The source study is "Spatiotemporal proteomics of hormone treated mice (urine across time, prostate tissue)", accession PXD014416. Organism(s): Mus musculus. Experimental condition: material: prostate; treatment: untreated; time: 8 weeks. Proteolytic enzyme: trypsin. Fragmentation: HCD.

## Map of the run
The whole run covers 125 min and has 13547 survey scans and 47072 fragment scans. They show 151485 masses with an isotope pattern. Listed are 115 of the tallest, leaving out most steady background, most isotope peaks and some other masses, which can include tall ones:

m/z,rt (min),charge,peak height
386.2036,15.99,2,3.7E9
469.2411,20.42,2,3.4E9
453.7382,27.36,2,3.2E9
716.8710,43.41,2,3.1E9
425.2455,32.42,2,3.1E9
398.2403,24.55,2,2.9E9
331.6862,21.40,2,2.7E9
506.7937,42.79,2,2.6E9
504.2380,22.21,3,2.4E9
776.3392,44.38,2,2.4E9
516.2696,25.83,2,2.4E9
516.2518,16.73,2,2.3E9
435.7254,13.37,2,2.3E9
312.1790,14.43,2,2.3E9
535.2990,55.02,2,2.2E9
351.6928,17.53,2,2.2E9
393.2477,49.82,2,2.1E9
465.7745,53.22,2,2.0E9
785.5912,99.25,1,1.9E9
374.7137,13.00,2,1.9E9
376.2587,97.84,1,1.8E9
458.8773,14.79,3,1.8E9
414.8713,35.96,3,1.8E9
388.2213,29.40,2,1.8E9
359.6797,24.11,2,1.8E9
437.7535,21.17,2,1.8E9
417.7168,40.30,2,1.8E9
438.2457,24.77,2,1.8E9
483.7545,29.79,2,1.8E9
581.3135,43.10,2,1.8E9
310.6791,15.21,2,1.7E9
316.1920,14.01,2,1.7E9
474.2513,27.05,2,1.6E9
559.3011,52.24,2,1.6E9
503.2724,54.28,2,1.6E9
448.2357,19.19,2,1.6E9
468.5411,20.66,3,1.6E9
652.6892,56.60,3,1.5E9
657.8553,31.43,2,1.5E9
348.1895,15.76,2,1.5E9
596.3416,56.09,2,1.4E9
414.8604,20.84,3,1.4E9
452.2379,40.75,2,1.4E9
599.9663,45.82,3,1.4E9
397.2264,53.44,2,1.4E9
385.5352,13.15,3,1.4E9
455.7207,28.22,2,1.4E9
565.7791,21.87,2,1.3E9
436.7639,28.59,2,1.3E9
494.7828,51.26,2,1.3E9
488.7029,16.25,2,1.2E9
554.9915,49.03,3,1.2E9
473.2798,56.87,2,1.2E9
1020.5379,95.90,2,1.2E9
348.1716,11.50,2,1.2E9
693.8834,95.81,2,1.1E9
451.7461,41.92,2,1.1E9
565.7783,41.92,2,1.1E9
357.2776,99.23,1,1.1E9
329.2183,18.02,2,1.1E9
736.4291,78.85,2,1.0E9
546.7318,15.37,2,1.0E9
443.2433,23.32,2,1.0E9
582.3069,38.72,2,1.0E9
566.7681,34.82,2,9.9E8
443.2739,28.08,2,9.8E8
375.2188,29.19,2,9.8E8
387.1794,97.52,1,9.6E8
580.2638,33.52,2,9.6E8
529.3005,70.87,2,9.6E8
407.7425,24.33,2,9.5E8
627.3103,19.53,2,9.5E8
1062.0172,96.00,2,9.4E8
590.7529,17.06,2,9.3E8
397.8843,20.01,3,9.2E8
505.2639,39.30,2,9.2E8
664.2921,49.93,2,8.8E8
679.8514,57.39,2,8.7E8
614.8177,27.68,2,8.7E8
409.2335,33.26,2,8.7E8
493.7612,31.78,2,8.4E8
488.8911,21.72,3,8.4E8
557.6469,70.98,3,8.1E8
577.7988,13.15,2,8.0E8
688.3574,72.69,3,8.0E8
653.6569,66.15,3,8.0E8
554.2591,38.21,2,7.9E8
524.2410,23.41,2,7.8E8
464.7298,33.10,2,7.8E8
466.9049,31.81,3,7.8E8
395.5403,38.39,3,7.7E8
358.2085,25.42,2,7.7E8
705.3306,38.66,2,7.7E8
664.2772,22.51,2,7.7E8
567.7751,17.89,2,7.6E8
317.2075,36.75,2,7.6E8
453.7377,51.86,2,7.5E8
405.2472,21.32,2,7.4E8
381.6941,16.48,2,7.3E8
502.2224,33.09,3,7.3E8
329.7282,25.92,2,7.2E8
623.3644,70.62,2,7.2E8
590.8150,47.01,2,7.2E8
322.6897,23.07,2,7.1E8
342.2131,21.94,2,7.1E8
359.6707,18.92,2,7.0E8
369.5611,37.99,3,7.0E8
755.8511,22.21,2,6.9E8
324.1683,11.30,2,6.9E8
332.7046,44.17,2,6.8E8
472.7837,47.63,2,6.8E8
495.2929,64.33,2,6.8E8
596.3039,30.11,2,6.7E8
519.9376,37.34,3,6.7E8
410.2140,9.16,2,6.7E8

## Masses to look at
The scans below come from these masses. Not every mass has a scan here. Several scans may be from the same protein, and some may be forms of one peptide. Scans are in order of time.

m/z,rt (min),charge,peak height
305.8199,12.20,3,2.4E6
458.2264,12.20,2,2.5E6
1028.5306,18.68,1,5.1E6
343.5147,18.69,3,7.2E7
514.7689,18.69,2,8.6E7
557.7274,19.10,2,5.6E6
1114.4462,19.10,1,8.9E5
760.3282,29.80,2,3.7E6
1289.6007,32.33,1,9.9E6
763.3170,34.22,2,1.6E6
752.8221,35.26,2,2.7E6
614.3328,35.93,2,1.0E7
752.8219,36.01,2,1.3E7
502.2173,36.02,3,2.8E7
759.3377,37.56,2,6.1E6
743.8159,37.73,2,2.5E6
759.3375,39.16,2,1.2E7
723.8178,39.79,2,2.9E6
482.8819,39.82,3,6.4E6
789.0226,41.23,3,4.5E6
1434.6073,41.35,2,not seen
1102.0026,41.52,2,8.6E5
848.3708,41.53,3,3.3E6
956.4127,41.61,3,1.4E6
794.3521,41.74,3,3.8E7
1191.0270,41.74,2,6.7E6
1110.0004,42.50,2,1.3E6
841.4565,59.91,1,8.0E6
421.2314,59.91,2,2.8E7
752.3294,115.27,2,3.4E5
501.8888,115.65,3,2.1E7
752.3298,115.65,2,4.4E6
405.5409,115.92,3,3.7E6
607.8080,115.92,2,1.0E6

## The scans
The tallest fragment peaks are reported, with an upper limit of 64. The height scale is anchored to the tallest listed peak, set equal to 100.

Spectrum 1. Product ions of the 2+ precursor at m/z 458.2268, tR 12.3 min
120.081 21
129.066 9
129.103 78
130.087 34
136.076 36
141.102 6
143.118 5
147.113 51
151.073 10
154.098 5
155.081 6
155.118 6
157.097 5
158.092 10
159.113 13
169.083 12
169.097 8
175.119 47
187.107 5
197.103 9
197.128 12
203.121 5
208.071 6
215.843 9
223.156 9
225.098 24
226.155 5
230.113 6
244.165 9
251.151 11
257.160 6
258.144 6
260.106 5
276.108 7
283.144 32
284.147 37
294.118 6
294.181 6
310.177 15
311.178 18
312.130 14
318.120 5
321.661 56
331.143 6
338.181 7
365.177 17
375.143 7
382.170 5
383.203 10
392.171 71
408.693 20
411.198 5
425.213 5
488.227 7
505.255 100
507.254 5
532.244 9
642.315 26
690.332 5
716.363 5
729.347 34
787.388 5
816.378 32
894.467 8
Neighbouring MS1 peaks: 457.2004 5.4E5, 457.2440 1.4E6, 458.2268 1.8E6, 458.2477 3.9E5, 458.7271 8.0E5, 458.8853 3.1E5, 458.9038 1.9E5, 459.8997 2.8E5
Fragment ions: {"175.119": "y(1) +R", "392.171": "y(3) +GC(cam)", "505.255": "y(4) +L", "642.315": "y(5) +H", "321.661": "y(5) 2+", "729.347": "y(6) +S", "365.177": "y(6) 2+", "816.378": "y(7) +S", "408.693": "y(7) 2+", "187.107": "b(2) +VS", "411.198": "b(4) +SH", "158.092": "y(1)-NH3", "318.120": "y(2)-NH3", "375.143": "y(3)-NH3", "488.227": "y(4)-NH3", "169.097": "b(2)-H2O", "159.113": "a(2)", "383.203": "a(4)", "197.103": "internal SH-CO", "223.156": "internal HL-CO", "225.098": "internal SH", "251.151": "internal HL", "294.118": "internal SSH-H2O", "312.130": "internal SSH", "331.143": "internal LGC(cam)", "338.181": "internal SHL", "425.213": "internal SSHL"}
Potential peptides:
#1 VSSHLGC(cam)R	very high, 99%
Protein: Mucin-2 (Fcgbpl1, E9PVG8)

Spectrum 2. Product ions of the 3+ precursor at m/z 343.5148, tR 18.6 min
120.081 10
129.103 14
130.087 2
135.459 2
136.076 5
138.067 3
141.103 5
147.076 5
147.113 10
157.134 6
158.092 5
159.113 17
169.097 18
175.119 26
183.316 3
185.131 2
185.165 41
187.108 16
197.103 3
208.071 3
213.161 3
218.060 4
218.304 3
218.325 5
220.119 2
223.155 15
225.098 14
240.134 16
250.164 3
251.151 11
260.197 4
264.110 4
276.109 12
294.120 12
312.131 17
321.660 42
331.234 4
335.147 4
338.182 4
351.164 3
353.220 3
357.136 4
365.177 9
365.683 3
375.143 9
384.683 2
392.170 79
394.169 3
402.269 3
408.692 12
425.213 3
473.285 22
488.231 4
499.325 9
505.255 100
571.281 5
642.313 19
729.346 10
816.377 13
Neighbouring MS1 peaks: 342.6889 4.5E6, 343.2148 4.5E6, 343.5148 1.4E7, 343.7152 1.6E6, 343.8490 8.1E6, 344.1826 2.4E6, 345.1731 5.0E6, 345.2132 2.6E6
Against scan 1, this peptide measures about 113.08 Da heavier. Recurring here: that scan's y(3), y(4), y(5), y(5) 2+, y(6), y(6) 2+, y(7) and y(7) 2+.
Fragment ions: {"175.119": "y(1) +R", "335.147": "y(2) +C(cam)", "392.170": "y(3) +G", "505.255": "y(4) +L", "642.313": "y(5) +H", "321.660": "y(5) 2+", "729.346": "y(6) +S", "365.177": "y(6) 2+", "816.377": "y(7) +S", "408.692": "y(7) 2+", "213.161": "b(2) +LV", "158.092": "y(1)-NH3", "375.143": "y(3)-NH3", "488.231": "y(4)-NH3", "185.165": "a(2)", "159.113": "internal VS-CO", "169.097": "internal VS-H2O", "187.108": "internal VS", "197.103": "internal SH-CO", "218.060": "internal GC(cam)", "223.155": "internal HL-CO", "225.098": "internal SH", "251.151": "internal HL", "294.120": "internal SSH-H2O", "312.131": "internal SSH", "338.182": "internal SHL", "425.213": "internal SSHL"}
Potential peptides:
#1 LVSSHLGC(cam)R	very high, 99%
Protein: Mucin-2 (Fcgbpl1, E9PVG8)

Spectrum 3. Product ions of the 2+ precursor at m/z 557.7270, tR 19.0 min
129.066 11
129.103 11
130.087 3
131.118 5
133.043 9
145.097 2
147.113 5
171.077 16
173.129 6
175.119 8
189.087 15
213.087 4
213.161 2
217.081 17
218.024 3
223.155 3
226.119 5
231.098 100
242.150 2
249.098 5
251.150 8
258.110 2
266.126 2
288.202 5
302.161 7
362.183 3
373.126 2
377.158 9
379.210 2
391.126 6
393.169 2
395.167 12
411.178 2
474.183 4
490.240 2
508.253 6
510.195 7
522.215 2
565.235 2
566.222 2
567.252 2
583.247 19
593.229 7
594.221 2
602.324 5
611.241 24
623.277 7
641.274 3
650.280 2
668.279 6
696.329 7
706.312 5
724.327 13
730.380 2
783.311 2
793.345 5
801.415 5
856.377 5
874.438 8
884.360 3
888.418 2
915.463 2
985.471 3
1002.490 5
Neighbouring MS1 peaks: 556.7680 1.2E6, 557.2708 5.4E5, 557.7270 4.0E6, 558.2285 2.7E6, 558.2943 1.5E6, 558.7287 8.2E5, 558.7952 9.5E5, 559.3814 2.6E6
Fragment ions: {"231.098": "y(2) +PD", "391.126": "y(3) +C(cam)", "641.274": "y(5) +HL", "217.081": "b(2) +TD", "474.183": "b(4) +EQ", "611.241": "b(5) +H", "724.327": "b(6) +L", "884.360": "b(7) +C(cam)", "213.087": "y(2)-H2O", "593.229": "b(5)-H2O", "594.221": "b(5)-NH3", "706.312": "b(6)-H2O", "189.087": "a(2)", "583.247": "a(5)", "696.329": "a(6)", "223.155": "internal HL-CO", "251.150": "internal HL", "258.110": "internal EQ", "266.126": "internal QH", "377.158": "internal EQH-H2O", "379.210": "internal QHL", "395.167": "internal EQH", "411.178": "internal HLC(cam)", "508.253": "internal EQHL", "510.195": "internal DEQH", "133.043": "imm. C(cam)"}
Potential peptides:
#1 TDEQHLC(cam)PD	very high, 98%
Protein: Mucin-2 (Fcgbpl1, E9PVG8)

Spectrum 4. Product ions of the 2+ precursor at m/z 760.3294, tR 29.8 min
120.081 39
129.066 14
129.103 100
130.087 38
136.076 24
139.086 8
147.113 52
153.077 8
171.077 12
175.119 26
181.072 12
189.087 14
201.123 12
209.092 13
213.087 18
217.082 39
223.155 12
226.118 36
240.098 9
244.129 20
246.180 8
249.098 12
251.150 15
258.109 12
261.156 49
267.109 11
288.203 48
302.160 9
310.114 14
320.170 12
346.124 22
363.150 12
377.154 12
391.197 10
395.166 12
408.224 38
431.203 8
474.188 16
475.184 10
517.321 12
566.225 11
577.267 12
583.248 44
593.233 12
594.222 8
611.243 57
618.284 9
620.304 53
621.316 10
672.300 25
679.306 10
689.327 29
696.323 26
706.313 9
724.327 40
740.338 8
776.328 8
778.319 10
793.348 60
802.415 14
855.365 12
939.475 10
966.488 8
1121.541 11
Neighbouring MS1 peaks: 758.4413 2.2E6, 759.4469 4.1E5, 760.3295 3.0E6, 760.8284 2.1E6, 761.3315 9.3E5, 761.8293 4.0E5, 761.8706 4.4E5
Relative to scan 3, this peptide measures about 405.20 Da heavier. Recurring here: that scan's b(2), b(4), b(5) and b(6).
Fragment ions: {"147.113": "y(1) +K", "261.156": "y(2) +N", "408.224": "y(3) +F", "217.082": "b(2) +TD", "346.124": "b(3) +E", "474.188": "b(4) +Q", "611.243": "b(5) +H", "724.327": "b(6) +L", "129.103": "y(1)-H2O", "130.087": "y(1)-NH3", "244.129": "y(2)-NH3", "391.197": "y(3)-NH3", "618.284": "y(5)-H2O", "778.319": "y(6)-H2O", "593.233": "b(5)-H2O", "706.313": "b(6)-H2O", "189.087": "a(2)", "583.248": "a(5)", "377.154": "internal EQH-H2O", "395.166": "internal EQH", "120.081": "imm. F"}
Potential peptides:
#1 TDEQHLC(cam)P(ox)DFNK	moderate, 75%
Protein: Mucin-2 (Fcgbpl1, E9PVG8), if the peptide is right

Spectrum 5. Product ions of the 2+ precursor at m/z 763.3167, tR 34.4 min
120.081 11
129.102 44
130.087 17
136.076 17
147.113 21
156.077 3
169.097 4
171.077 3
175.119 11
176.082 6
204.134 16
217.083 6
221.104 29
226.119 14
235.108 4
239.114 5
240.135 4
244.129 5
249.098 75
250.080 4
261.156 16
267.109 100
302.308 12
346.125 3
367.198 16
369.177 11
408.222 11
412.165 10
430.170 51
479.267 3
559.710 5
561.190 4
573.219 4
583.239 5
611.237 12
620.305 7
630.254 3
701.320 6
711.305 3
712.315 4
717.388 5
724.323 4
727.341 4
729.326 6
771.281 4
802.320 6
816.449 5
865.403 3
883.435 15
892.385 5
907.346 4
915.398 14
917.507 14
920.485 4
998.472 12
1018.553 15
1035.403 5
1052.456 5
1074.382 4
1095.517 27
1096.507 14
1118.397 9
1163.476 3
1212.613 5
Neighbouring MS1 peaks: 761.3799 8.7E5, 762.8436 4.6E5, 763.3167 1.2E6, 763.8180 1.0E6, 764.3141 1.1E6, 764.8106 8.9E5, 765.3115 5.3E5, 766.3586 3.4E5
Against scan 3, this peptide measures about 411.18 Da heavier. Shared peaks include that scan's b(2), b(5) and b(6). Moved by the same mass: scan 3's y(3) to 802.320 (y(6) here), y(5) to 1052.456 (y(8) here).
Fragment ions: {"147.113": "y(1) +K", "261.156": "y(2) +N", "408.222": "y(3) +F", "802.320": "y(6) +C(cam)PD(na)", "915.398": "y(7) +L", "1052.456": "y(8) +H", "217.083": "b(2) +TD", "346.125": "b(3) +E", "611.237": "b(5) +QH", "724.323": "b(6) +L", "1118.397": "b(9) +C(cam)PD(na)", "559.710": "b(9) 2+", "129.102": "y(1)-H2O", "130.087": "y(1)-NH3", "244.129": "y(2)-NH3", "1163.476": "y(9)-NH3", "120.081": "imm. F"}
Potential peptides:
#1 TDEQHLC(cam)PDFNK and a sodium ion in place of a proton (+21.982 Da), position not fixed by the fragments	high, 90%
Protein: Mucin-2 (Fcgbpl1, E9PVG8)

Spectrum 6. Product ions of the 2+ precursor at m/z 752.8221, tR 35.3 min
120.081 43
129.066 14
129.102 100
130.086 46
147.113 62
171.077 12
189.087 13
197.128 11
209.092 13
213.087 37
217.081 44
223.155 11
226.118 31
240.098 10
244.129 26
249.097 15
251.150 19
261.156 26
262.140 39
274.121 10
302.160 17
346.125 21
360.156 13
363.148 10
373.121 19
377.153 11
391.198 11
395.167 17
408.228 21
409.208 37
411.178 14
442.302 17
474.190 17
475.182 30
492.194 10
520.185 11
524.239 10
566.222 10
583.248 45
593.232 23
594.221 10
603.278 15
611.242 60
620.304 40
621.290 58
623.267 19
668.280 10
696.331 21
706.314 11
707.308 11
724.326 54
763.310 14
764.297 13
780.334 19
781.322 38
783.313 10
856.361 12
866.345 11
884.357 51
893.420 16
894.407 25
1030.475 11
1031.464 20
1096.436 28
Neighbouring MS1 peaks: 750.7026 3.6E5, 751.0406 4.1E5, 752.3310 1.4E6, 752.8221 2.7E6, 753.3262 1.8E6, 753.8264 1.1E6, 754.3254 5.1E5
Relative to scan 5, the neutral mass is about 20.99 Da lighter. The peaks in common include scan 5's b(2), b(3), b(5), b(6) and y(1). Moved by the same mass: scan 5's y(6) to 781.322, y(7) to 894.407, y(8) to 1031.464.
Fragment ions: {"147.113": "y(1) +K", "262.140": "y(2) +N(deam)", "409.208": "y(3) +F", "524.239": "y(4) +D", "621.290": "y(5) +P", "781.322": "y(6) +C(cam)", "894.407": "y(7) +L", "1031.464": "y(8) +H", "217.081": "b(2) +TD", "346.125": "b(3) +E", "611.242": "b(5) +QH", "724.326": "b(6) +L", "884.357": "b(7) +C(cam)", "1096.436": "b(9) +PD", "129.102": "y(1)-H2O", "130.086": "y(1)-NH3", "244.129": "y(2)-H2O", "391.198": "y(3)-H2O", "603.278": "y(5)-H2O", "763.310": "y(6)-H2O", "764.297": "y(6)-NH3", "593.232": "b(5)-H2O", "594.221": "b(5)-NH3", "706.314": "b(6)-H2O", "866.345": "b(7)-H2O", "189.087": "a(2)", "583.248": "a(5)", "696.331": "a(6)", "856.361": "a(7)", "213.087": "internal PD", "223.155": "internal HL-CO", "251.150": "internal HL", "274.121": "internal LC(cam)", "360.156": "internal PDF", "373.121": "internal C(cam)PD", "395.167": "internal EQH", "411.178": "internal HLC(cam)", "475.182": "internal PDFN(deam)", "520.185": "internal C(cam)PDF", "120.081": "imm. F"}
Potential peptides:
#1 TDEQHLC(cam)PDFN(deam)K	very high, 98%
Protein: Mucin-2 (Fcgbpl1, E9PVG8)

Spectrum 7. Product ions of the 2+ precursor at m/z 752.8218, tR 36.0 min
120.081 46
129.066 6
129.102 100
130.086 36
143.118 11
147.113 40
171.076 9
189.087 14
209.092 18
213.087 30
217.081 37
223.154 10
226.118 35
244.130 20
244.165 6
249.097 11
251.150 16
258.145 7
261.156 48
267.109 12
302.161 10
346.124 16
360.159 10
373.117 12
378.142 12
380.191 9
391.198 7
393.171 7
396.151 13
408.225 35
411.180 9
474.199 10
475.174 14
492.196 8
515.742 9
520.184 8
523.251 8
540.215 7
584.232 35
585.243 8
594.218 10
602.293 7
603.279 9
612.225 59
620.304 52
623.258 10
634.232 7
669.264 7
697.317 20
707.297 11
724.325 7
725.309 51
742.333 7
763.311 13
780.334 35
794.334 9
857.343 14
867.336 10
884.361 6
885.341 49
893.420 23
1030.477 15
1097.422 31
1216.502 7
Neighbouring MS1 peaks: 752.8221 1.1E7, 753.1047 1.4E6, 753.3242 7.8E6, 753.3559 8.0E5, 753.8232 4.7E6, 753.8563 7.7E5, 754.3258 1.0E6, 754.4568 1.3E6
Same precursor as scan 6. A modification may sit on another residue here, which would move the fragments between the two sites. Shared peaks include scan 6's b(2), b(3) and y(1).
Fragment ions: {"147.113": "y(1) +K", "261.156": "y(2) +N", "408.225": "y(3) +F", "523.251": "y(4) +D", "620.304": "y(5) +P", "780.334": "y(6) +C(cam)", "893.420": "y(7) +L", "1030.477": "y(8) +H", "515.742": "y(8) 2+", "217.081": "b(2) +TD", "346.124": "b(3) +E", "612.225": "b(5) +Q(deam)H", "725.309": "b(6) +L", "885.341": "b(7) +C(cam)", "1097.422": "b(9) +PD", "129.102": "y(1)-H2O", "130.086": "y(1)-NH3", "244.130": "y(2)-NH3", "391.198": "y(3)-NH3", "602.293": "y(5)-H2O", "603.279": "y(5)-NH3", "763.311": "y(6)-NH3", "594.218": "b(5)-H2O", "707.297": "b(6)-H2O", "867.336": "b(7)-H2O", "189.087": "a(2)", "584.232": "a(5)", "697.317": "a(6)", "857.343": "a(7)", "213.087": "internal PD", "223.154": "internal HL-CO", "251.150": "internal HL", "267.109": "internal Q(deam)H", "373.117": "internal C(cam)PD", "378.142": "internal EQ(deam)H-H2O", "380.191": "internal Q(deam)HL", "396.151": "internal EQ(deam)H", "411.180": "internal HLC(cam)", "474.199": "internal PDFN", "520.184": "internal C(cam)PDF", "120.081": "imm. F"}
Potential peptides:
#1 TDEQ(deam)HLC(cam)PDFNK	very high, 99%
Protein: Mucin-2 (Fcgbpl1, E9PVG8)

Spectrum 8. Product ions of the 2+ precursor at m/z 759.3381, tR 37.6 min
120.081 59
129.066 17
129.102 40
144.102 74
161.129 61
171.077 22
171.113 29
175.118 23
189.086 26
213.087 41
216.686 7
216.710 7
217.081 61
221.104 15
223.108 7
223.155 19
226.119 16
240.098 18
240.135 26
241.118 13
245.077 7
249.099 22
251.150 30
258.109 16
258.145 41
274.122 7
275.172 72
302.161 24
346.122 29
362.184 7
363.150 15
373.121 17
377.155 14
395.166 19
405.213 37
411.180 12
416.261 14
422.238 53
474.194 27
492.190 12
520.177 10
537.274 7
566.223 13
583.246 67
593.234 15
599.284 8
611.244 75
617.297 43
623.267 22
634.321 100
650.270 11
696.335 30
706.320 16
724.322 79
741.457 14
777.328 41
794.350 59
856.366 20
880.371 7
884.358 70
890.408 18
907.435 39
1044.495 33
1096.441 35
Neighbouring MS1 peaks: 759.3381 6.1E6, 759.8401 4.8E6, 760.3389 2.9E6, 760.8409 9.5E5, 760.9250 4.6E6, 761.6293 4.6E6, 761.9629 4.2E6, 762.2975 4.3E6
Fragment ions: none made
Potential peptides: none found

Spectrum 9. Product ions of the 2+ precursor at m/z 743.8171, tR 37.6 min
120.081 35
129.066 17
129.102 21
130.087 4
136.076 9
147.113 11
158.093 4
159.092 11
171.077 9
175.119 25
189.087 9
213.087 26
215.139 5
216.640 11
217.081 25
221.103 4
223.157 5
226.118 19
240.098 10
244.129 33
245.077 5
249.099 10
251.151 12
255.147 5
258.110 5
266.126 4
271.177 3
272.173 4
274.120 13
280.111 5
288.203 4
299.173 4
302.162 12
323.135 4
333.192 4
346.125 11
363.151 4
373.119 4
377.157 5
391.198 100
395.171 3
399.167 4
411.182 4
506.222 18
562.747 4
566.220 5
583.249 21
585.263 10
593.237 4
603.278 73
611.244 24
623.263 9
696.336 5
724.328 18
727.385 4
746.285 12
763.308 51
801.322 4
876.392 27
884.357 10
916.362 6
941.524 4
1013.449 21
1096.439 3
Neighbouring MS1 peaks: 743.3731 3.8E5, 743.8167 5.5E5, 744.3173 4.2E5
Compared with scan 7, the neutral mass is about 18.01 Da lighter. Shared peaks include that scan's b(2), b(3) and y(1).
Fragment ions: {"147.113": "y(1) +K", "244.129": "y(2) +N(-nh3)", "391.198": "y(3) +F", "506.222": "y(4) +D", "603.278": "y(5) +P", "763.308": "y(6) +C(cam)", "876.392": "y(7) +L", "1013.449": "y(8) +H", "217.081": "b(2) +TD", "346.125": "b(3) +E", "611.244": "b(5) +QH", "724.328": "b(6) +L", "884.357": "b(7) +C(cam)", "1096.439": "b(9) +PD", "129.102": "y(1)-H2O", "130.087": "y(1)-NH3", "226.118": "y(2)-H2O", "585.263": "y(5)-H2O", "746.285": "y(6)-NH3", "562.747": "y(9)-NH3 2+", "593.237": "b(5)-H2O", "189.087": "a(2)", "583.249": "a(5)", "696.336": "a(6)", "213.087": "internal PD", "223.157": "internal HL-CO", "240.098": "internal EQ-H2O", "245.077": "internal DE", "251.151": "internal HL", "258.110": "internal EQ", "266.126": "internal QH", "274.120": "internal LC(cam)", "373.119": "internal C(cam)PD", "411.182": "internal HLC(cam)", "120.081": "imm. F"}
Potential peptides:
#1 TDEQHLC(cam)PDFN(-nh3)K	moderate, 75%
Protein: Mucin-2 (Fcgbpl1, E9PVG8), if the peptide is right

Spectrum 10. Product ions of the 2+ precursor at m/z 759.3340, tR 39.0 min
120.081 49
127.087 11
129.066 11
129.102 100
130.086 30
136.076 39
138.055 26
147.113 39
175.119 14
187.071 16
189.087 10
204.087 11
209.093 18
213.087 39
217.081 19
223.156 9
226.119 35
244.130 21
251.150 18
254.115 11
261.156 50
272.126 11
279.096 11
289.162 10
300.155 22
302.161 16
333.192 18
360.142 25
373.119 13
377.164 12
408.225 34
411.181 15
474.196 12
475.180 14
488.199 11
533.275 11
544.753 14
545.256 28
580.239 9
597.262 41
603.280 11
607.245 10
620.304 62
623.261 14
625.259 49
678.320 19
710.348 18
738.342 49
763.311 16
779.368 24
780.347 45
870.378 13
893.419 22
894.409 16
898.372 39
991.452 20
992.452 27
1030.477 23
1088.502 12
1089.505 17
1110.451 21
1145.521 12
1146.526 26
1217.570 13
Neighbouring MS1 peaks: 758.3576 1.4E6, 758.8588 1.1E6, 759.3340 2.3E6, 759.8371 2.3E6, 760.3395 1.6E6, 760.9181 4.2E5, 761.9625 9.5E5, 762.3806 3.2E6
Compared with scan 5, the neutral mass is about 7.97 Da lighter. The peaks in common include that scan's b(2), y(1), y(2) and y(3). Shifted by that mass: scan 5's b(9) to 1110.451.
Fragment ions: {"147.113": "y(1) +K", "261.156": "y(2) +N", "408.225": "y(3) +F", "620.304": "y(5) +PD", "893.419": "y(7) +LC(cam)", "1030.477": "y(8) +H", "217.081": "b(2) +TD", "360.142": "b(3) +E(me)", "488.199": "b(4) +Q", "625.259": "b(5) +H", "738.342": "b(6) +L", "898.372": "b(7) +C(cam)", "1110.451": "b(9) +PD", "129.102": "y(1)-H2O", "130.086": "y(1)-NH3", "244.130": "y(2)-NH3", "603.280": "y(5)-NH3", "763.311": "y(6)-NH3", "607.245": "b(5)-H2O", "189.087": "a(2)", "597.262": "a(5)", "710.348": "a(6)", "870.378": "a(7)", "213.087": "internal PD", "223.156": "internal HL-CO", "251.150": "internal HL", "254.115": "internal E(me)Q-H2O", "272.126": "internal E(me)Q", "373.119": "internal C(cam)PD", "411.181": "internal HLC(cam)", "474.196": "internal PDFN", "120.081": "imm. F"}
Potential peptides:
#1 TDE(me)QHLC(cam)PDFNK	moderate, 80%
#2 TD(me)EQHLC(cam)PDFNK	very low, 10%
Protein: Mucin-2 (Fcgbpl1, E9PVG8)

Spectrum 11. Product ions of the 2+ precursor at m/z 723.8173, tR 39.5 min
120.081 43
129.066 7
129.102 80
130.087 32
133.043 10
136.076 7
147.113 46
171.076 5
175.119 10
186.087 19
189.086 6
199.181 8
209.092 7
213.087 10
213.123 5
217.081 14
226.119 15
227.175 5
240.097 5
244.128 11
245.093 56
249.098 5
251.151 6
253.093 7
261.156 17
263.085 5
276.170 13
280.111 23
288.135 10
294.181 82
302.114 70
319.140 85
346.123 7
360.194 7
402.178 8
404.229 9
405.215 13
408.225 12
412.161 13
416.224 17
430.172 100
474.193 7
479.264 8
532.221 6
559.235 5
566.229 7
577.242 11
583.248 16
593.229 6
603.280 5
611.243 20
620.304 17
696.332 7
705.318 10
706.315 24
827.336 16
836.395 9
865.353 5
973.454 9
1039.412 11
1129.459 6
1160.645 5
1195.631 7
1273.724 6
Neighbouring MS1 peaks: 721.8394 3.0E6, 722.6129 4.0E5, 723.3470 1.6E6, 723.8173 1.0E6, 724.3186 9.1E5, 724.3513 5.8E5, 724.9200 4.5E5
Relative to scan 7, the neutral mass is about 58.01 Da lighter. Recurring here: scan 7's b(2), b(3), y(1), y(2), y(3) and y(5). Shifted by that mass: scan 7's b(7) to 827.336, b(9) to 1039.412.
Fragment ions: {"147.113": "y(1) +K", "261.156": "y(2) +N", "408.225": "y(3) +F", "620.304": "y(5) +PD", "836.395": "y(7) +LC", "973.454": "y(8) +H", "217.081": "b(2) +TD", "346.123": "b(3) +E", "611.243": "b(5) +QH", "827.336": "b(7) +LC", "1039.412": "b(9) +PD", "129.102": "y(1)-H2O", "130.087": "y(1)-NH3", "244.128": "y(2)-NH3", "603.280": "y(5)-NH3", "593.229": "b(5)-H2O", "706.315": "b(6)-H2O", "189.086": "a(2)", "583.248": "a(5)", "120.081": "imm. F"}
Potential peptides:
#1 TDEQHLCPDFNK	very high, 99%
Protein: Mucin-2 (Fcgbpl1, E9PVG8)

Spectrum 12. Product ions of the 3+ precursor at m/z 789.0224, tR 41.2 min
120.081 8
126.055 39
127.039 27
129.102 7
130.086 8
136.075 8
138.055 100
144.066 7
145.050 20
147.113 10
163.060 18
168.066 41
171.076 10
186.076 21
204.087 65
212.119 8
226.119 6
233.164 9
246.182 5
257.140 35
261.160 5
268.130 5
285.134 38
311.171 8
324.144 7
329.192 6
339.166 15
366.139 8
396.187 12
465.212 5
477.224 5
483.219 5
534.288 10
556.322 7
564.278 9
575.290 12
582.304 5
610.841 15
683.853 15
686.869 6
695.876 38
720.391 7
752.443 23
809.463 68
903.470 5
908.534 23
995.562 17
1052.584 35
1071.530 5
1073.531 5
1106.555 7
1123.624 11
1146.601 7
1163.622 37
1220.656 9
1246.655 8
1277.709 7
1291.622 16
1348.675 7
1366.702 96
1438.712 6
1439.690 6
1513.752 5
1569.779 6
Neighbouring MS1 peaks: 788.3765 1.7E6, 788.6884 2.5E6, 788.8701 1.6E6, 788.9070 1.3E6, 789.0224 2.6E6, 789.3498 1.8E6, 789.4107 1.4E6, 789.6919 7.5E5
Fragment ions: {"147.113": "y(1) +K", "575.290": "y(5)", "903.470": "y(8) +TNI", "261.160": "b(2) +IF", "129.102": "y(1)-H2O", "130.086": "y(1)-NH3", "233.164": "a(2)", "138.055": "oxonium HexNAc fragment", "144.066": "oxonium HexNAc fragment", "168.066": "oxonium HexNAc-2H2O", "186.076": "oxonium HexNAc-H2O", "204.087": "oxonium HexNAc", "366.139": "oxonium HexHexNAc", "582.304": "Y0 2+", "683.853": "Y1 2+", "1163.622": "Y0", "1366.702": "Y1", "1569.779": "Y2", "257.140": "internal HF-CO", "285.134": "internal HF", "120.081": "imm. F"}
Potential peptides:
#1 IFTN(HexNAc2Hex4Fuc1)ISGHFK with an M+1 precursor	high, 90%
Protein: Mucin-2 (Fcgbpl1, E9PVG8)

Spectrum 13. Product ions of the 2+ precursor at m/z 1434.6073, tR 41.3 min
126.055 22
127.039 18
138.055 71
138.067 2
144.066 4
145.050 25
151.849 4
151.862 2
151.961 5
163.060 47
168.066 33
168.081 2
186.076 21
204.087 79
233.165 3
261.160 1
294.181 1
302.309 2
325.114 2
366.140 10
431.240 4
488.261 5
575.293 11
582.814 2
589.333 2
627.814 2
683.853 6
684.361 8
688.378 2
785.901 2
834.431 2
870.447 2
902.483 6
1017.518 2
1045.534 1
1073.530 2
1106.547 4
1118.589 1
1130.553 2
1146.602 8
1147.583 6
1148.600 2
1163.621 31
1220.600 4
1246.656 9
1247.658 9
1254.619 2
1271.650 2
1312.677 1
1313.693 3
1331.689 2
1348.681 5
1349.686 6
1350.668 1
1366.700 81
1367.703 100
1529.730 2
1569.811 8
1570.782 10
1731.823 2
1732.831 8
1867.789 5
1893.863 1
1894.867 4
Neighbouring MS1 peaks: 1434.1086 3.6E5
Fragment ions: {"294.181": "y(2) +FK", "431.240": "y(3) +H", "488.261": "y(4) +G", "575.293": "y(5) +S", "688.378": "y(6) +I", "261.160": "b(2) +IF", "589.333": "b(5) +TNI", "870.447": "b(8) +SGH", "1017.518": "b(9) +F", "233.165": "a(2)", "138.055": "oxonium HexNAc fragment", "144.066": "oxonium HexNAc fragment", "168.066": "oxonium HexNAc-2H2O", "186.076": "oxonium HexNAc-H2O", "204.087": "oxonium HexNAc", "366.140": "oxonium HexHexNAc", "683.853": "Y1 2+", "1163.621": "Y0", "1366.700": "Y1", "1731.823": "Y3", "684.361": "Y1 2+ M+1", "1367.703": "Y1 M+1", "1732.831": "Y3 M+1"}
Potential peptides:
#1 IFTN(HexNAc2Hex8)ISGHFK with an M+2 precursor	high, 90%
Protein: Mucin-2 (Fcgbpl1, E9PVG8)

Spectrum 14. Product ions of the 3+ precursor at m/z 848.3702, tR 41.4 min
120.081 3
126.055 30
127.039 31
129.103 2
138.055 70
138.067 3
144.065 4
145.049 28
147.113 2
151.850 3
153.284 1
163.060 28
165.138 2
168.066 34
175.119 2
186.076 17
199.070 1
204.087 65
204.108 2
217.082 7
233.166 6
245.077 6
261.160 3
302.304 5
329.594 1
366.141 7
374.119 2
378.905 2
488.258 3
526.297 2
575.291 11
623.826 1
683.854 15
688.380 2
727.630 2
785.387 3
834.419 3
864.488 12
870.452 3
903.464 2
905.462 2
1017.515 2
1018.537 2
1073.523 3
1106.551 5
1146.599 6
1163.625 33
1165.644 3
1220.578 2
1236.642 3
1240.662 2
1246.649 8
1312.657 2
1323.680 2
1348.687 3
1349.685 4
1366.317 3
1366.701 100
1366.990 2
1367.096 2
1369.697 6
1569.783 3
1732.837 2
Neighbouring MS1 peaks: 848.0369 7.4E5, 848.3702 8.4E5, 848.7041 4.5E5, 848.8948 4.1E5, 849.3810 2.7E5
Fragment ions: {"147.113": "y(1) +K", "488.258": "y(4) +GHF", "575.291": "y(5) +S", "688.380": "y(6) +I", "903.464": "y(8) +TN", "261.160": "b(2) +IF", "870.452": "b(8)", "1017.515": "b(9) +F", "129.103": "y(1)-H2O", "785.387": "y(7)-NH3", "233.166": "a(2)", "138.055": "oxonium HexNAc fragment", "144.065": "oxonium HexNAc fragment", "168.066": "oxonium HexNAc-2H2O", "186.076": "oxonium HexNAc-H2O", "204.087": "oxonium HexNAc", "366.141": "oxonium HexHexNAc", "683.854": "Y1 2+", "1163.625": "Y0", "1366.701": "Y1", "1569.783": "Y2", "120.081": "imm. F"}
Potential peptides:
#1 IFTN(HexNAc2Hex6)ISGHFK with an M+1 precursor	high, 90%
Protein: Mucin-2 (Fcgbpl1, E9PVG8)

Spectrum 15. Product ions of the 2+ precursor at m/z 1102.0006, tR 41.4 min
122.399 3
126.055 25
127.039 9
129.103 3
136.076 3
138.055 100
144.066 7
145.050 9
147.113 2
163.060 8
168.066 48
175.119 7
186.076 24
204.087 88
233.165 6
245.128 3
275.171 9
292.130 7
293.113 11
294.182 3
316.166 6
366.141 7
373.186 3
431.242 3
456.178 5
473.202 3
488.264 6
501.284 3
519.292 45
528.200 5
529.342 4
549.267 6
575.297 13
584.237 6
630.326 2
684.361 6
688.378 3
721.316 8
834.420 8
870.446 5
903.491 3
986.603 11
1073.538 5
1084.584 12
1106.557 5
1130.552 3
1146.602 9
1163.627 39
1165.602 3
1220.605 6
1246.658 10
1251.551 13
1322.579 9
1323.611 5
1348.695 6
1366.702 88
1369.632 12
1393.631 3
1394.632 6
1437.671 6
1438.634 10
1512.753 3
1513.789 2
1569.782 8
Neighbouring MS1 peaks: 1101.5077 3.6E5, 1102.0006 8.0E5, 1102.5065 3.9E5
Fragment ions: {"147.113": "y(1) +K", "294.182": "y(2) +F", "431.242": "y(3) +H", "488.264": "y(4) +G", "575.297": "y(5) +S", "688.378": "y(6) +I", "870.446": "b(8)", "129.103": "y(1)-H2O", "233.165": "a(2)", "138.055": "oxonium HexNAc fragment", "144.066": "oxonium HexNAc fragment", "168.066": "oxonium HexNAc-2H2O", "186.076": "oxonium HexNAc-H2O", "204.087": "oxonium HexNAc", "366.141": "oxonium HexHexNAc", "528.200": "oxonium Hex2HexNAc", "1163.627": "Y0", "1366.702": "Y1", "1512.753": "Y1+Fuc", "1569.782": "Y2"}
Potential peptides:
#1 IFTN(HexNAc2Hex3Fuc1)ISGHFK with an M+1 precursor	high, 90%
Protein: Mucin-2 (Fcgbpl1, E9PVG8)

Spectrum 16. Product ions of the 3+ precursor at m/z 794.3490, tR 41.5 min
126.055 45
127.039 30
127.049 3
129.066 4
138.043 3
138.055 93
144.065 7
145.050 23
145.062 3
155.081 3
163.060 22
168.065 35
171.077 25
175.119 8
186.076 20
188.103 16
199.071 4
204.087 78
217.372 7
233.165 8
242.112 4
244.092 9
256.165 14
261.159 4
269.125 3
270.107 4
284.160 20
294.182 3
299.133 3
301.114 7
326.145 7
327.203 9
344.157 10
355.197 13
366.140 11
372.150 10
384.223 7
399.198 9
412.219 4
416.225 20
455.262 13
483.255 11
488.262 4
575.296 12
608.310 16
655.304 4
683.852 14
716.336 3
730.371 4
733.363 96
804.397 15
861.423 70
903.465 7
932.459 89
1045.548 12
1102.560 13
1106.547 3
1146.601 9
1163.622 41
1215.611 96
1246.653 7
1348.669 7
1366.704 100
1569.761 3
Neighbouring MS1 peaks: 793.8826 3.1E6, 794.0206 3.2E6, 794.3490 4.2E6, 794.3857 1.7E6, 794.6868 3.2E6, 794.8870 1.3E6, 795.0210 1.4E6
Fragment ions: {"294.182": "y(2) +FK", "488.262": "y(4) +GH", "575.296": "y(5) +S", "903.465": "y(8) +TNI", "261.159": "b(2) +IF", "233.165": "a(2)", "138.055": "oxonium HexNAc fragment", "144.065": "oxonium HexNAc fragment", "168.065": "oxonium HexNAc-2H2O", "186.076": "oxonium HexNAc-H2O", "204.087": "oxonium HexNAc", "366.140": "oxonium HexHexNAc", "683.852": "Y1 2+", "1163.622": "Y0", "1366.704": "Y1", "1569.761": "Y2"}
Potential peptides:
#1 IFTN(HexNAc2Hex5)ISGHFK with an M+1 precursor	high, 90%
Protein: Mucin-2 (Fcgbpl1, E9PVG8)

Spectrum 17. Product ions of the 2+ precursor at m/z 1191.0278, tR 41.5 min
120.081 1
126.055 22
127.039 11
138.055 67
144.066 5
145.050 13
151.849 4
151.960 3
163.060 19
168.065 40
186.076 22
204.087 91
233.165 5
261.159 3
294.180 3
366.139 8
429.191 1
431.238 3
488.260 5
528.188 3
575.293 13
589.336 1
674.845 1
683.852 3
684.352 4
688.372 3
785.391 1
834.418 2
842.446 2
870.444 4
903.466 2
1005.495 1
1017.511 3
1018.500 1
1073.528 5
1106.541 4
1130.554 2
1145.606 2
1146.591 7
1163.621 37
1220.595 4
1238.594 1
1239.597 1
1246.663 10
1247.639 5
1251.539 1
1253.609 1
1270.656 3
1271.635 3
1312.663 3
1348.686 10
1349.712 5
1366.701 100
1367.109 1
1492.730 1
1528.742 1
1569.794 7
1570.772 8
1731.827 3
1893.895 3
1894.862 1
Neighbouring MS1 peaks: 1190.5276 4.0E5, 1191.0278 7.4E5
Fragment ions: {"294.180": "y(2) +FK", "431.238": "y(3) +H", "488.260": "y(4) +G", "575.293": "y(5) +S", "688.372": "y(6) +I", "903.466": "y(8) +TN", "261.159": "b(2) +IF", "589.336": "b(5) +TNI", "870.444": "b(8) +SGH", "1017.511": "b(9) +F", "785.391": "y(7)-NH3", "233.165": "a(2)", "842.446": "a(8)", "138.055": "oxonium HexNAc fragment", "144.066": "oxonium HexNAc fragment", "168.065": "oxonium HexNAc-2H2O", "186.076": "oxonium HexNAc-H2O", "204.087": "oxonium HexNAc", "366.139": "oxonium HexHexNAc", "528.188": "oxonium Hex2HexNAc", "683.852": "Y1 2+", "1163.621": "Y0", "1366.701": "Y1", "1731.827": "Y3", "1893.895": "Y4", "120.081": "imm. F", "684.352": "Y1 2+ M+1"}
Potential peptides:
#1 IFTN(HexNAc2Hex5)ISGHFK with an M+1 precursor	high, 90%
Protein: Mucin-2 (Fcgbpl1, E9PVG8)

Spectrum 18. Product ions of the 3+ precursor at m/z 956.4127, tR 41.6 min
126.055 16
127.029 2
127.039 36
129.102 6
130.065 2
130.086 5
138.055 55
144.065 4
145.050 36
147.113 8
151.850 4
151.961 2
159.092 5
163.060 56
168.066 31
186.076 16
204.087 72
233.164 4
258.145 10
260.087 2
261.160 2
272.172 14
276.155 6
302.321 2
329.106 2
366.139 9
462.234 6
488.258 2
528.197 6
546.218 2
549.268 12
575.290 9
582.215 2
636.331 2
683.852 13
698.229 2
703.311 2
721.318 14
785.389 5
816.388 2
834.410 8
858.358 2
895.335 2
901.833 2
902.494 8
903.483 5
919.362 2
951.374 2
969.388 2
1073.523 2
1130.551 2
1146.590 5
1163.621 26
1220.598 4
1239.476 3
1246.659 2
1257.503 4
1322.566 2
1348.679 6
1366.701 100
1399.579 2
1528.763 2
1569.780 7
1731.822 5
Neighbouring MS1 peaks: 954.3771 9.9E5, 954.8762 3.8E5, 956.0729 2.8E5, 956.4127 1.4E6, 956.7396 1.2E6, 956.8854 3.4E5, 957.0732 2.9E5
Fragment ions: {"147.113": "y(1) +K", "488.258": "y(4) +GHF", "575.290": "y(5) +S", "903.483": "y(8) +TNI", "261.160": "b(2) +IF", "129.102": "y(1)-H2O", "130.086": "y(1)-NH3", "785.389": "y(7)-NH3", "233.164": "a(2)", "138.055": "oxonium HexNAc fragment", "144.065": "oxonium HexNAc fragment", "168.066": "oxonium HexNAc-2H2O", "186.076": "oxonium HexNAc-H2O", "204.087": "oxonium HexNAc", "366.139": "oxonium HexHexNAc", "528.197": "oxonium Hex2HexNAc", "683.852": "Y1 2+", "1163.621": "Y0", "1366.701": "Y1", "1569.780": "Y2", "1731.822": "Y3", "258.145": "internal ISG"}
Potential peptides:
#1 IFTN(HexNAc2Hex8)ISGHFK with an M+1 precursor	high, 90%
Protein: Mucin-2 (Fcgbpl1, E9PVG8)

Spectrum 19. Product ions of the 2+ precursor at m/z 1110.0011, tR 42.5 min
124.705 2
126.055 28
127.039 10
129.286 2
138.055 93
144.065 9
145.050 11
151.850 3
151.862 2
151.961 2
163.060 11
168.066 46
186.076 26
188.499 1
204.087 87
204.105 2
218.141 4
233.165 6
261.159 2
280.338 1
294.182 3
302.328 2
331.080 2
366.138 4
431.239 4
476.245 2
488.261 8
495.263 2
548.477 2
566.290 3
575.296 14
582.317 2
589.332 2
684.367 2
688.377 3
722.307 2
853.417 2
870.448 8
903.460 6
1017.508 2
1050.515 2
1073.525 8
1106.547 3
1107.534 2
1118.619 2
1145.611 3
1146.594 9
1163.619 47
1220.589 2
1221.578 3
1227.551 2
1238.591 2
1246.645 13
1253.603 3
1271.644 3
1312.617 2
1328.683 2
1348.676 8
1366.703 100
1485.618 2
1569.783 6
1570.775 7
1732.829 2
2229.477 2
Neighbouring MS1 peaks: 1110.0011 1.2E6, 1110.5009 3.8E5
Fragment ions: {"294.182": "y(2) +FK", "431.239": "y(3) +H", "488.261": "y(4) +G", "575.296": "y(5) +S", "688.377": "y(6) +I", "903.460": "y(8) +TN", "261.159": "b(2) +IF", "476.245": "b(4) +TN", "589.332": "b(5) +I", "870.448": "b(8) +SGH", "1017.508": "b(9) +F", "853.417": "b(8)-NH3", "233.165": "a(2)", "138.055": "oxonium HexNAc fragment", "144.065": "oxonium HexNAc fragment", "168.066": "oxonium HexNAc-2H2O", "186.076": "oxonium HexNAc-H2O", "204.087": "oxonium HexNAc", "366.138": "oxonium HexHexNAc", "582.317": "Y0 2+", "1163.619": "Y0", "1366.703": "Y1", "1569.783": "Y2", "1570.775": "Y2 M+1"}
Potential peptides:
#1 IFTN(HexNAc2Hex4)ISGHFK with an M+1 precursor	high, 90%
Protein: Mucin-2 (Fcgbpl1, E9PVG8)

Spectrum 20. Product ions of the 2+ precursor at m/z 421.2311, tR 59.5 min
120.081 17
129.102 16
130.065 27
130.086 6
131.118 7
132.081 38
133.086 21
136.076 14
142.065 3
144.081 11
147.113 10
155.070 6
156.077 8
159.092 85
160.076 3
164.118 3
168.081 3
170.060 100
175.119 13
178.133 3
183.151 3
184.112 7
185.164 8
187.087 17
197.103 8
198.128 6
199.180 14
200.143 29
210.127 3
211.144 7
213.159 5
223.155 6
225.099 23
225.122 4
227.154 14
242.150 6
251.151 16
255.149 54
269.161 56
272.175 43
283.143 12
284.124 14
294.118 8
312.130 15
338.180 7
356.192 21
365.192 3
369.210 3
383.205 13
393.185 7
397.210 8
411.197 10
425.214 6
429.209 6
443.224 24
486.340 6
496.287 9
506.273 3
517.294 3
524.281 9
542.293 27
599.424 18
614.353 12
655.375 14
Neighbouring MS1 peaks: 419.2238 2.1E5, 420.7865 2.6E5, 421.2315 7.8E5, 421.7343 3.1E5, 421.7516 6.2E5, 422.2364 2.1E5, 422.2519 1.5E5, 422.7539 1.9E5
Fragment ions: {"269.161": "y(2) +HL", "356.192": "y(3) +S", "443.224": "y(4) +S", "542.293": "y(5) +V", "655.375": "y(6) +L", "251.151": "y(2)-H2O", "338.180": "y(3)-H2O", "425.214": "y(4)-H2O", "524.281": "y(5)-H2O", "272.175": "a(2)", "294.118": "internal SSH-H2O", "312.130": "internal SSH", "411.197": "internal VSSH", "159.092": "imm. W"}
Potential peptides:
#1 WLVSSHL	very high, 99%
Protein: Mucin-2 (Fcgbpl1, E9PVG8)

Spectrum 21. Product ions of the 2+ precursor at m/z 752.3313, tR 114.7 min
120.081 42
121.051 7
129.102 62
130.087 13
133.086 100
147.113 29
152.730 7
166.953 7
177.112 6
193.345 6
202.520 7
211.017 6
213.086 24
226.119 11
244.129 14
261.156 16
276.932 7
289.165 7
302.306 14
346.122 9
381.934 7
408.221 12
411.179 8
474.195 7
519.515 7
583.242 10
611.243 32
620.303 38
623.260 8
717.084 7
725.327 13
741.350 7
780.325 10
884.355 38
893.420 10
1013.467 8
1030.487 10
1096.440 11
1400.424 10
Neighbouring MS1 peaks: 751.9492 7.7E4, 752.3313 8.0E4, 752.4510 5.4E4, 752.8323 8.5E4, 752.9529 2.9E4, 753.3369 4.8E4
Compared with scan 11, the neutral mass is about 57.03 Da heavier. Shared peaks include that scan's b(3), b(5), y(1), y(2), y(3) and y(5). Moved by the same mass: scan 11's b(7) to 884.355, b(9) to 1096.440, y(7) to 893.420, y(8) to 1030.487.
Fragment ions: {"147.113": "y(1) +K", "261.156": "y(2) +N", "408.221": "y(3) +F", "620.303": "y(5) +PD", "780.325": "y(6) +C(cam)", "893.420": "y(7) +L", "1030.487": "y(8) +H", "346.122": "b(3) +TDE", "611.243": "b(5) +QH", "884.355": "b(7) +LC(cam)", "1096.440": "b(9) +PD", "129.102": "y(1)-H2O", "130.087": "y(1)-NH3", "244.129": "y(2)-NH3", "1013.467": "y(8)-NH3", "213.086": "internal PD", "411.179": "internal HLC(cam)", "120.081": "imm. F"}
Potential peptides:
#1 TDEQHLC(cam)PDFNK	very high, 99%
Protein: Mucin-2 (Fcgbpl1, E9PVG8)

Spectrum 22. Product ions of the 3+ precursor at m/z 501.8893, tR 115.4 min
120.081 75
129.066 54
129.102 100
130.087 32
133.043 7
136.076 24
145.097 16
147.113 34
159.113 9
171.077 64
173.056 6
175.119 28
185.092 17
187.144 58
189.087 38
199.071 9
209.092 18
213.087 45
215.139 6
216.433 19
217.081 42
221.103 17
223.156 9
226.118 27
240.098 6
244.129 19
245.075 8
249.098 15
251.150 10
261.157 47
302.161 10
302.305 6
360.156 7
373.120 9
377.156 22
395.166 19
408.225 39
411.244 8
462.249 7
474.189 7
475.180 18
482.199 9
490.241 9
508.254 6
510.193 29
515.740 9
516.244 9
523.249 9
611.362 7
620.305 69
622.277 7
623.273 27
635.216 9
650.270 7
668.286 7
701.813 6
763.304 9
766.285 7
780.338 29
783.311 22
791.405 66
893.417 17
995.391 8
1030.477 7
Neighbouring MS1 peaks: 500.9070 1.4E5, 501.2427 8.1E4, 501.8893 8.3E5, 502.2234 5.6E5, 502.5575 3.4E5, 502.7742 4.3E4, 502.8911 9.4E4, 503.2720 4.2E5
Same neutral mass as scan 21, at another charge. Recurring here: scan 21's y(1), y(2), y(3), y(5), y(6), y(7) and y(8).
Fragment ions: {"147.113": "y(1) +K", "261.157": "y(2) +N", "408.225": "y(3) +F", "523.249": "y(4) +D", "620.305": "y(5) +P", "780.338": "y(6) +C(cam)", "893.417": "y(7) +L", "1030.477": "y(8) +H", "515.740": "y(8) 2+", "701.813": "y(11) 2+ +DEQ", "217.081": "b(2) +TD", "474.189": "b(4) +EQ", "129.102": "y(1)-H2O", "130.087": "y(1)-NH3", "244.129": "y(2)-NH3", "763.304": "y(6)-NH3", "199.071": "b(2)-H2O", "482.199": "b(8)-H2O 2+", "189.087": "a(2)", "360.156": "internal PDF", "373.120": "internal C(cam)PD", "377.156": "internal EQH-H2O", "395.166": "internal EQH", "508.254": "internal EQHL", "510.193": "internal DEQH", "120.081": "imm. F", "133.043": "imm. C(cam)", "516.244": "y(8) 2+ M+1"}
Potential peptides:
#1 TDEQHLC(cam)PDFNK	very high, 99%
Protein: Mucin-2 (Fcgbpl1, E9PVG8)

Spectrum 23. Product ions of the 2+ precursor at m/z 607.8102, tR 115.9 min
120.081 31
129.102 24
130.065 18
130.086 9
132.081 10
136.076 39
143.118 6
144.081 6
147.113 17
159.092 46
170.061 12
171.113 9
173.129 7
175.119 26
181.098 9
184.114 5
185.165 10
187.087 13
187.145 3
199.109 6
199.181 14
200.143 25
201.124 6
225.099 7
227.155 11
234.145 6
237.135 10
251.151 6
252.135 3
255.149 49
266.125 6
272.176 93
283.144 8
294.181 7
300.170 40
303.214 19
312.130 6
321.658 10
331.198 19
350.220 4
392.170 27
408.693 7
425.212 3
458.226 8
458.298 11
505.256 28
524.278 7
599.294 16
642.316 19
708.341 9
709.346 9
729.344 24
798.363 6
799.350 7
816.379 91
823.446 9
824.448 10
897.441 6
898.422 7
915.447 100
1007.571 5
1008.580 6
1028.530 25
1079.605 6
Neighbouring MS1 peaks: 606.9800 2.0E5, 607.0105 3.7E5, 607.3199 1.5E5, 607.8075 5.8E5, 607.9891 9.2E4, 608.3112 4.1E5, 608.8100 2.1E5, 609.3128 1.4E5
Against scan 2, the neutral mass is about 186.08 Da heavier. Shared peaks include scan 2's y(1), y(3), y(4), y(5), y(5) 2+, y(6), y(7) and y(7) 2+. Moved by the same mass, divided by the ion's charge: that scan's y(6) 2+ to 458.226 (y(8) 2+ here).
Fragment ions: {"175.119": "y(1) +R", "392.170": "y(3) +GC(cam)", "505.256": "y(4) +L", "642.316": "y(5) +H", "321.658": "y(5) 2+", "729.344": "y(6) +S", "816.379": "y(7) +S", "408.693": "y(7) 2+", "915.447": "y(8) +V", "458.226": "y(8) 2+", "1028.530": "y(9) +L", "300.170": "b(2) +WL", "823.446": "b(7)", "798.363": "y(7)-H2O", "799.350": "y(7)-NH3", "897.441": "y(8)-H2O", "898.422": "y(8)-NH3", "272.176": "a(2)", "599.294": "precursor-NH3 2+", "143.118": "internal LG-CO", "171.113": "internal LG", "225.099": "internal SH", "251.151": "internal HL", "312.130": "internal SSH", "425.212": "internal SSHL", "159.092": "imm. W", "824.448": "b(7) M+1"}
Potential peptides:
#1 WLVSSHLGC(cam)R	very high, 99%
Protein: Mucin-2 (Fcgbpl1, E9PVG8)

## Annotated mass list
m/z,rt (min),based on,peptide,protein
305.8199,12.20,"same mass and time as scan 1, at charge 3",VSSHLGC(cam)R,Fcgbpl1
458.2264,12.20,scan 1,VSSHLGC(cam)R,Fcgbpl1
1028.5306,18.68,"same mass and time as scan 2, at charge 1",LVSSHLGC(cam)R,Fcgbpl1
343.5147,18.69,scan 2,LVSSHLGC(cam)R,Fcgbpl1
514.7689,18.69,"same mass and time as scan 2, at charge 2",LVSSHLGC(cam)R,Fcgbpl1
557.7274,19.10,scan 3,TDEQHLC(cam)PD,Fcgbpl1
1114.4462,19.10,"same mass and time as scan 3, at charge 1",TDEQHLC(cam)PD,Fcgbpl1
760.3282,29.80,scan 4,TDEQHLC(cam)P(ox)DFNK (uncertain),"Fcgbpl1, if the peptide is right"
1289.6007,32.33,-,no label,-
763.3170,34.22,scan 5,TDEQHLC(cam)PDFNK with a sodium ion in place of a proton (+21.982 Da); the site is not settled,Fcgbpl1
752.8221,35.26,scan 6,TDEQHLC(cam)PDFN(deam)K,Fcgbpl1
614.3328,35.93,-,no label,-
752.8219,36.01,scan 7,TDEQ(deam)HLC(cam)PDFNK,Fcgbpl1
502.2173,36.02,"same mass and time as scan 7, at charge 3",TDEQ(deam)HLC(cam)PDFNK,Fcgbpl1
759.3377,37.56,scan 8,no label,-
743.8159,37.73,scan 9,TDEQHLC(cam)PDFN(-nh3)K (uncertain),"Fcgbpl1, if the peptide is right"
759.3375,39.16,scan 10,TDE(me)QHLC(cam)PDFNK (site uncertain),Fcgbpl1
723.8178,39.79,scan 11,TDEQHLCPDFNK,Fcgbpl1
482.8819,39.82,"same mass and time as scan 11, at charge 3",TDEQHLCPDFNK,Fcgbpl1
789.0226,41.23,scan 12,IFTN(HexNAc2Hex4Fuc1)ISGHFK with an M+1 precursor,Fcgbpl1
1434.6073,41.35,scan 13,IFTN(HexNAc2Hex8)ISGHFK with an M+2 precursor,Fcgbpl1
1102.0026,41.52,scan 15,IFTN(HexNAc2Hex3Fuc1)ISGHFK with an M+1 precursor,Fcgbpl1
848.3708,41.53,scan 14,IFTN(HexNAc2Hex6)ISGHFK with an M+1 precursor,Fcgbpl1
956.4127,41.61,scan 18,IFTN(HexNAc2Hex8)ISGHFK with an M+1 precursor,Fcgbpl1
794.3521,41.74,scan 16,IFTN(HexNAc2Hex5)ISGHFK with an M+1 precursor,Fcgbpl1
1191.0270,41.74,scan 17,IFTN(HexNAc2Hex5)ISGHFK with an M+1 precursor,Fcgbpl1
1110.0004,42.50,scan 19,IFTN(HexNAc2Hex4)ISGHFK with an M+1 precursor,Fcgbpl1
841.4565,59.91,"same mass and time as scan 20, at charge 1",WLVSSHL,Fcgbpl1
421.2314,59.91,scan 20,WLVSSHL,Fcgbpl1
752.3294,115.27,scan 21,TDEQHLC(cam)PDFNK,Fcgbpl1
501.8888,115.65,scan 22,TDEQHLC(cam)PDFNK,Fcgbpl1
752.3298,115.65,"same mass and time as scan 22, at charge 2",TDEQHLC(cam)PDFNK,Fcgbpl1
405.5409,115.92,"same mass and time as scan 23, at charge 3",WLVSSHLGC(cam)R,Fcgbpl1
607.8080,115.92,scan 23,WLVSSHLGC(cam)R,Fcgbpl1

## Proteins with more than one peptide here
- Scans 1, 2, 3, 5, 6, 7, 10, 11, 12, 13, 14, 15, 16, 17, 18, 19, 20, 21, 22 and 23: 7 peptides of Mucin-2 (Fcgbpl1, E9PVG8). These scans cover residues 616-637 and 649-658 of its 2581 residues. Scans 4 and 9 may belong here too.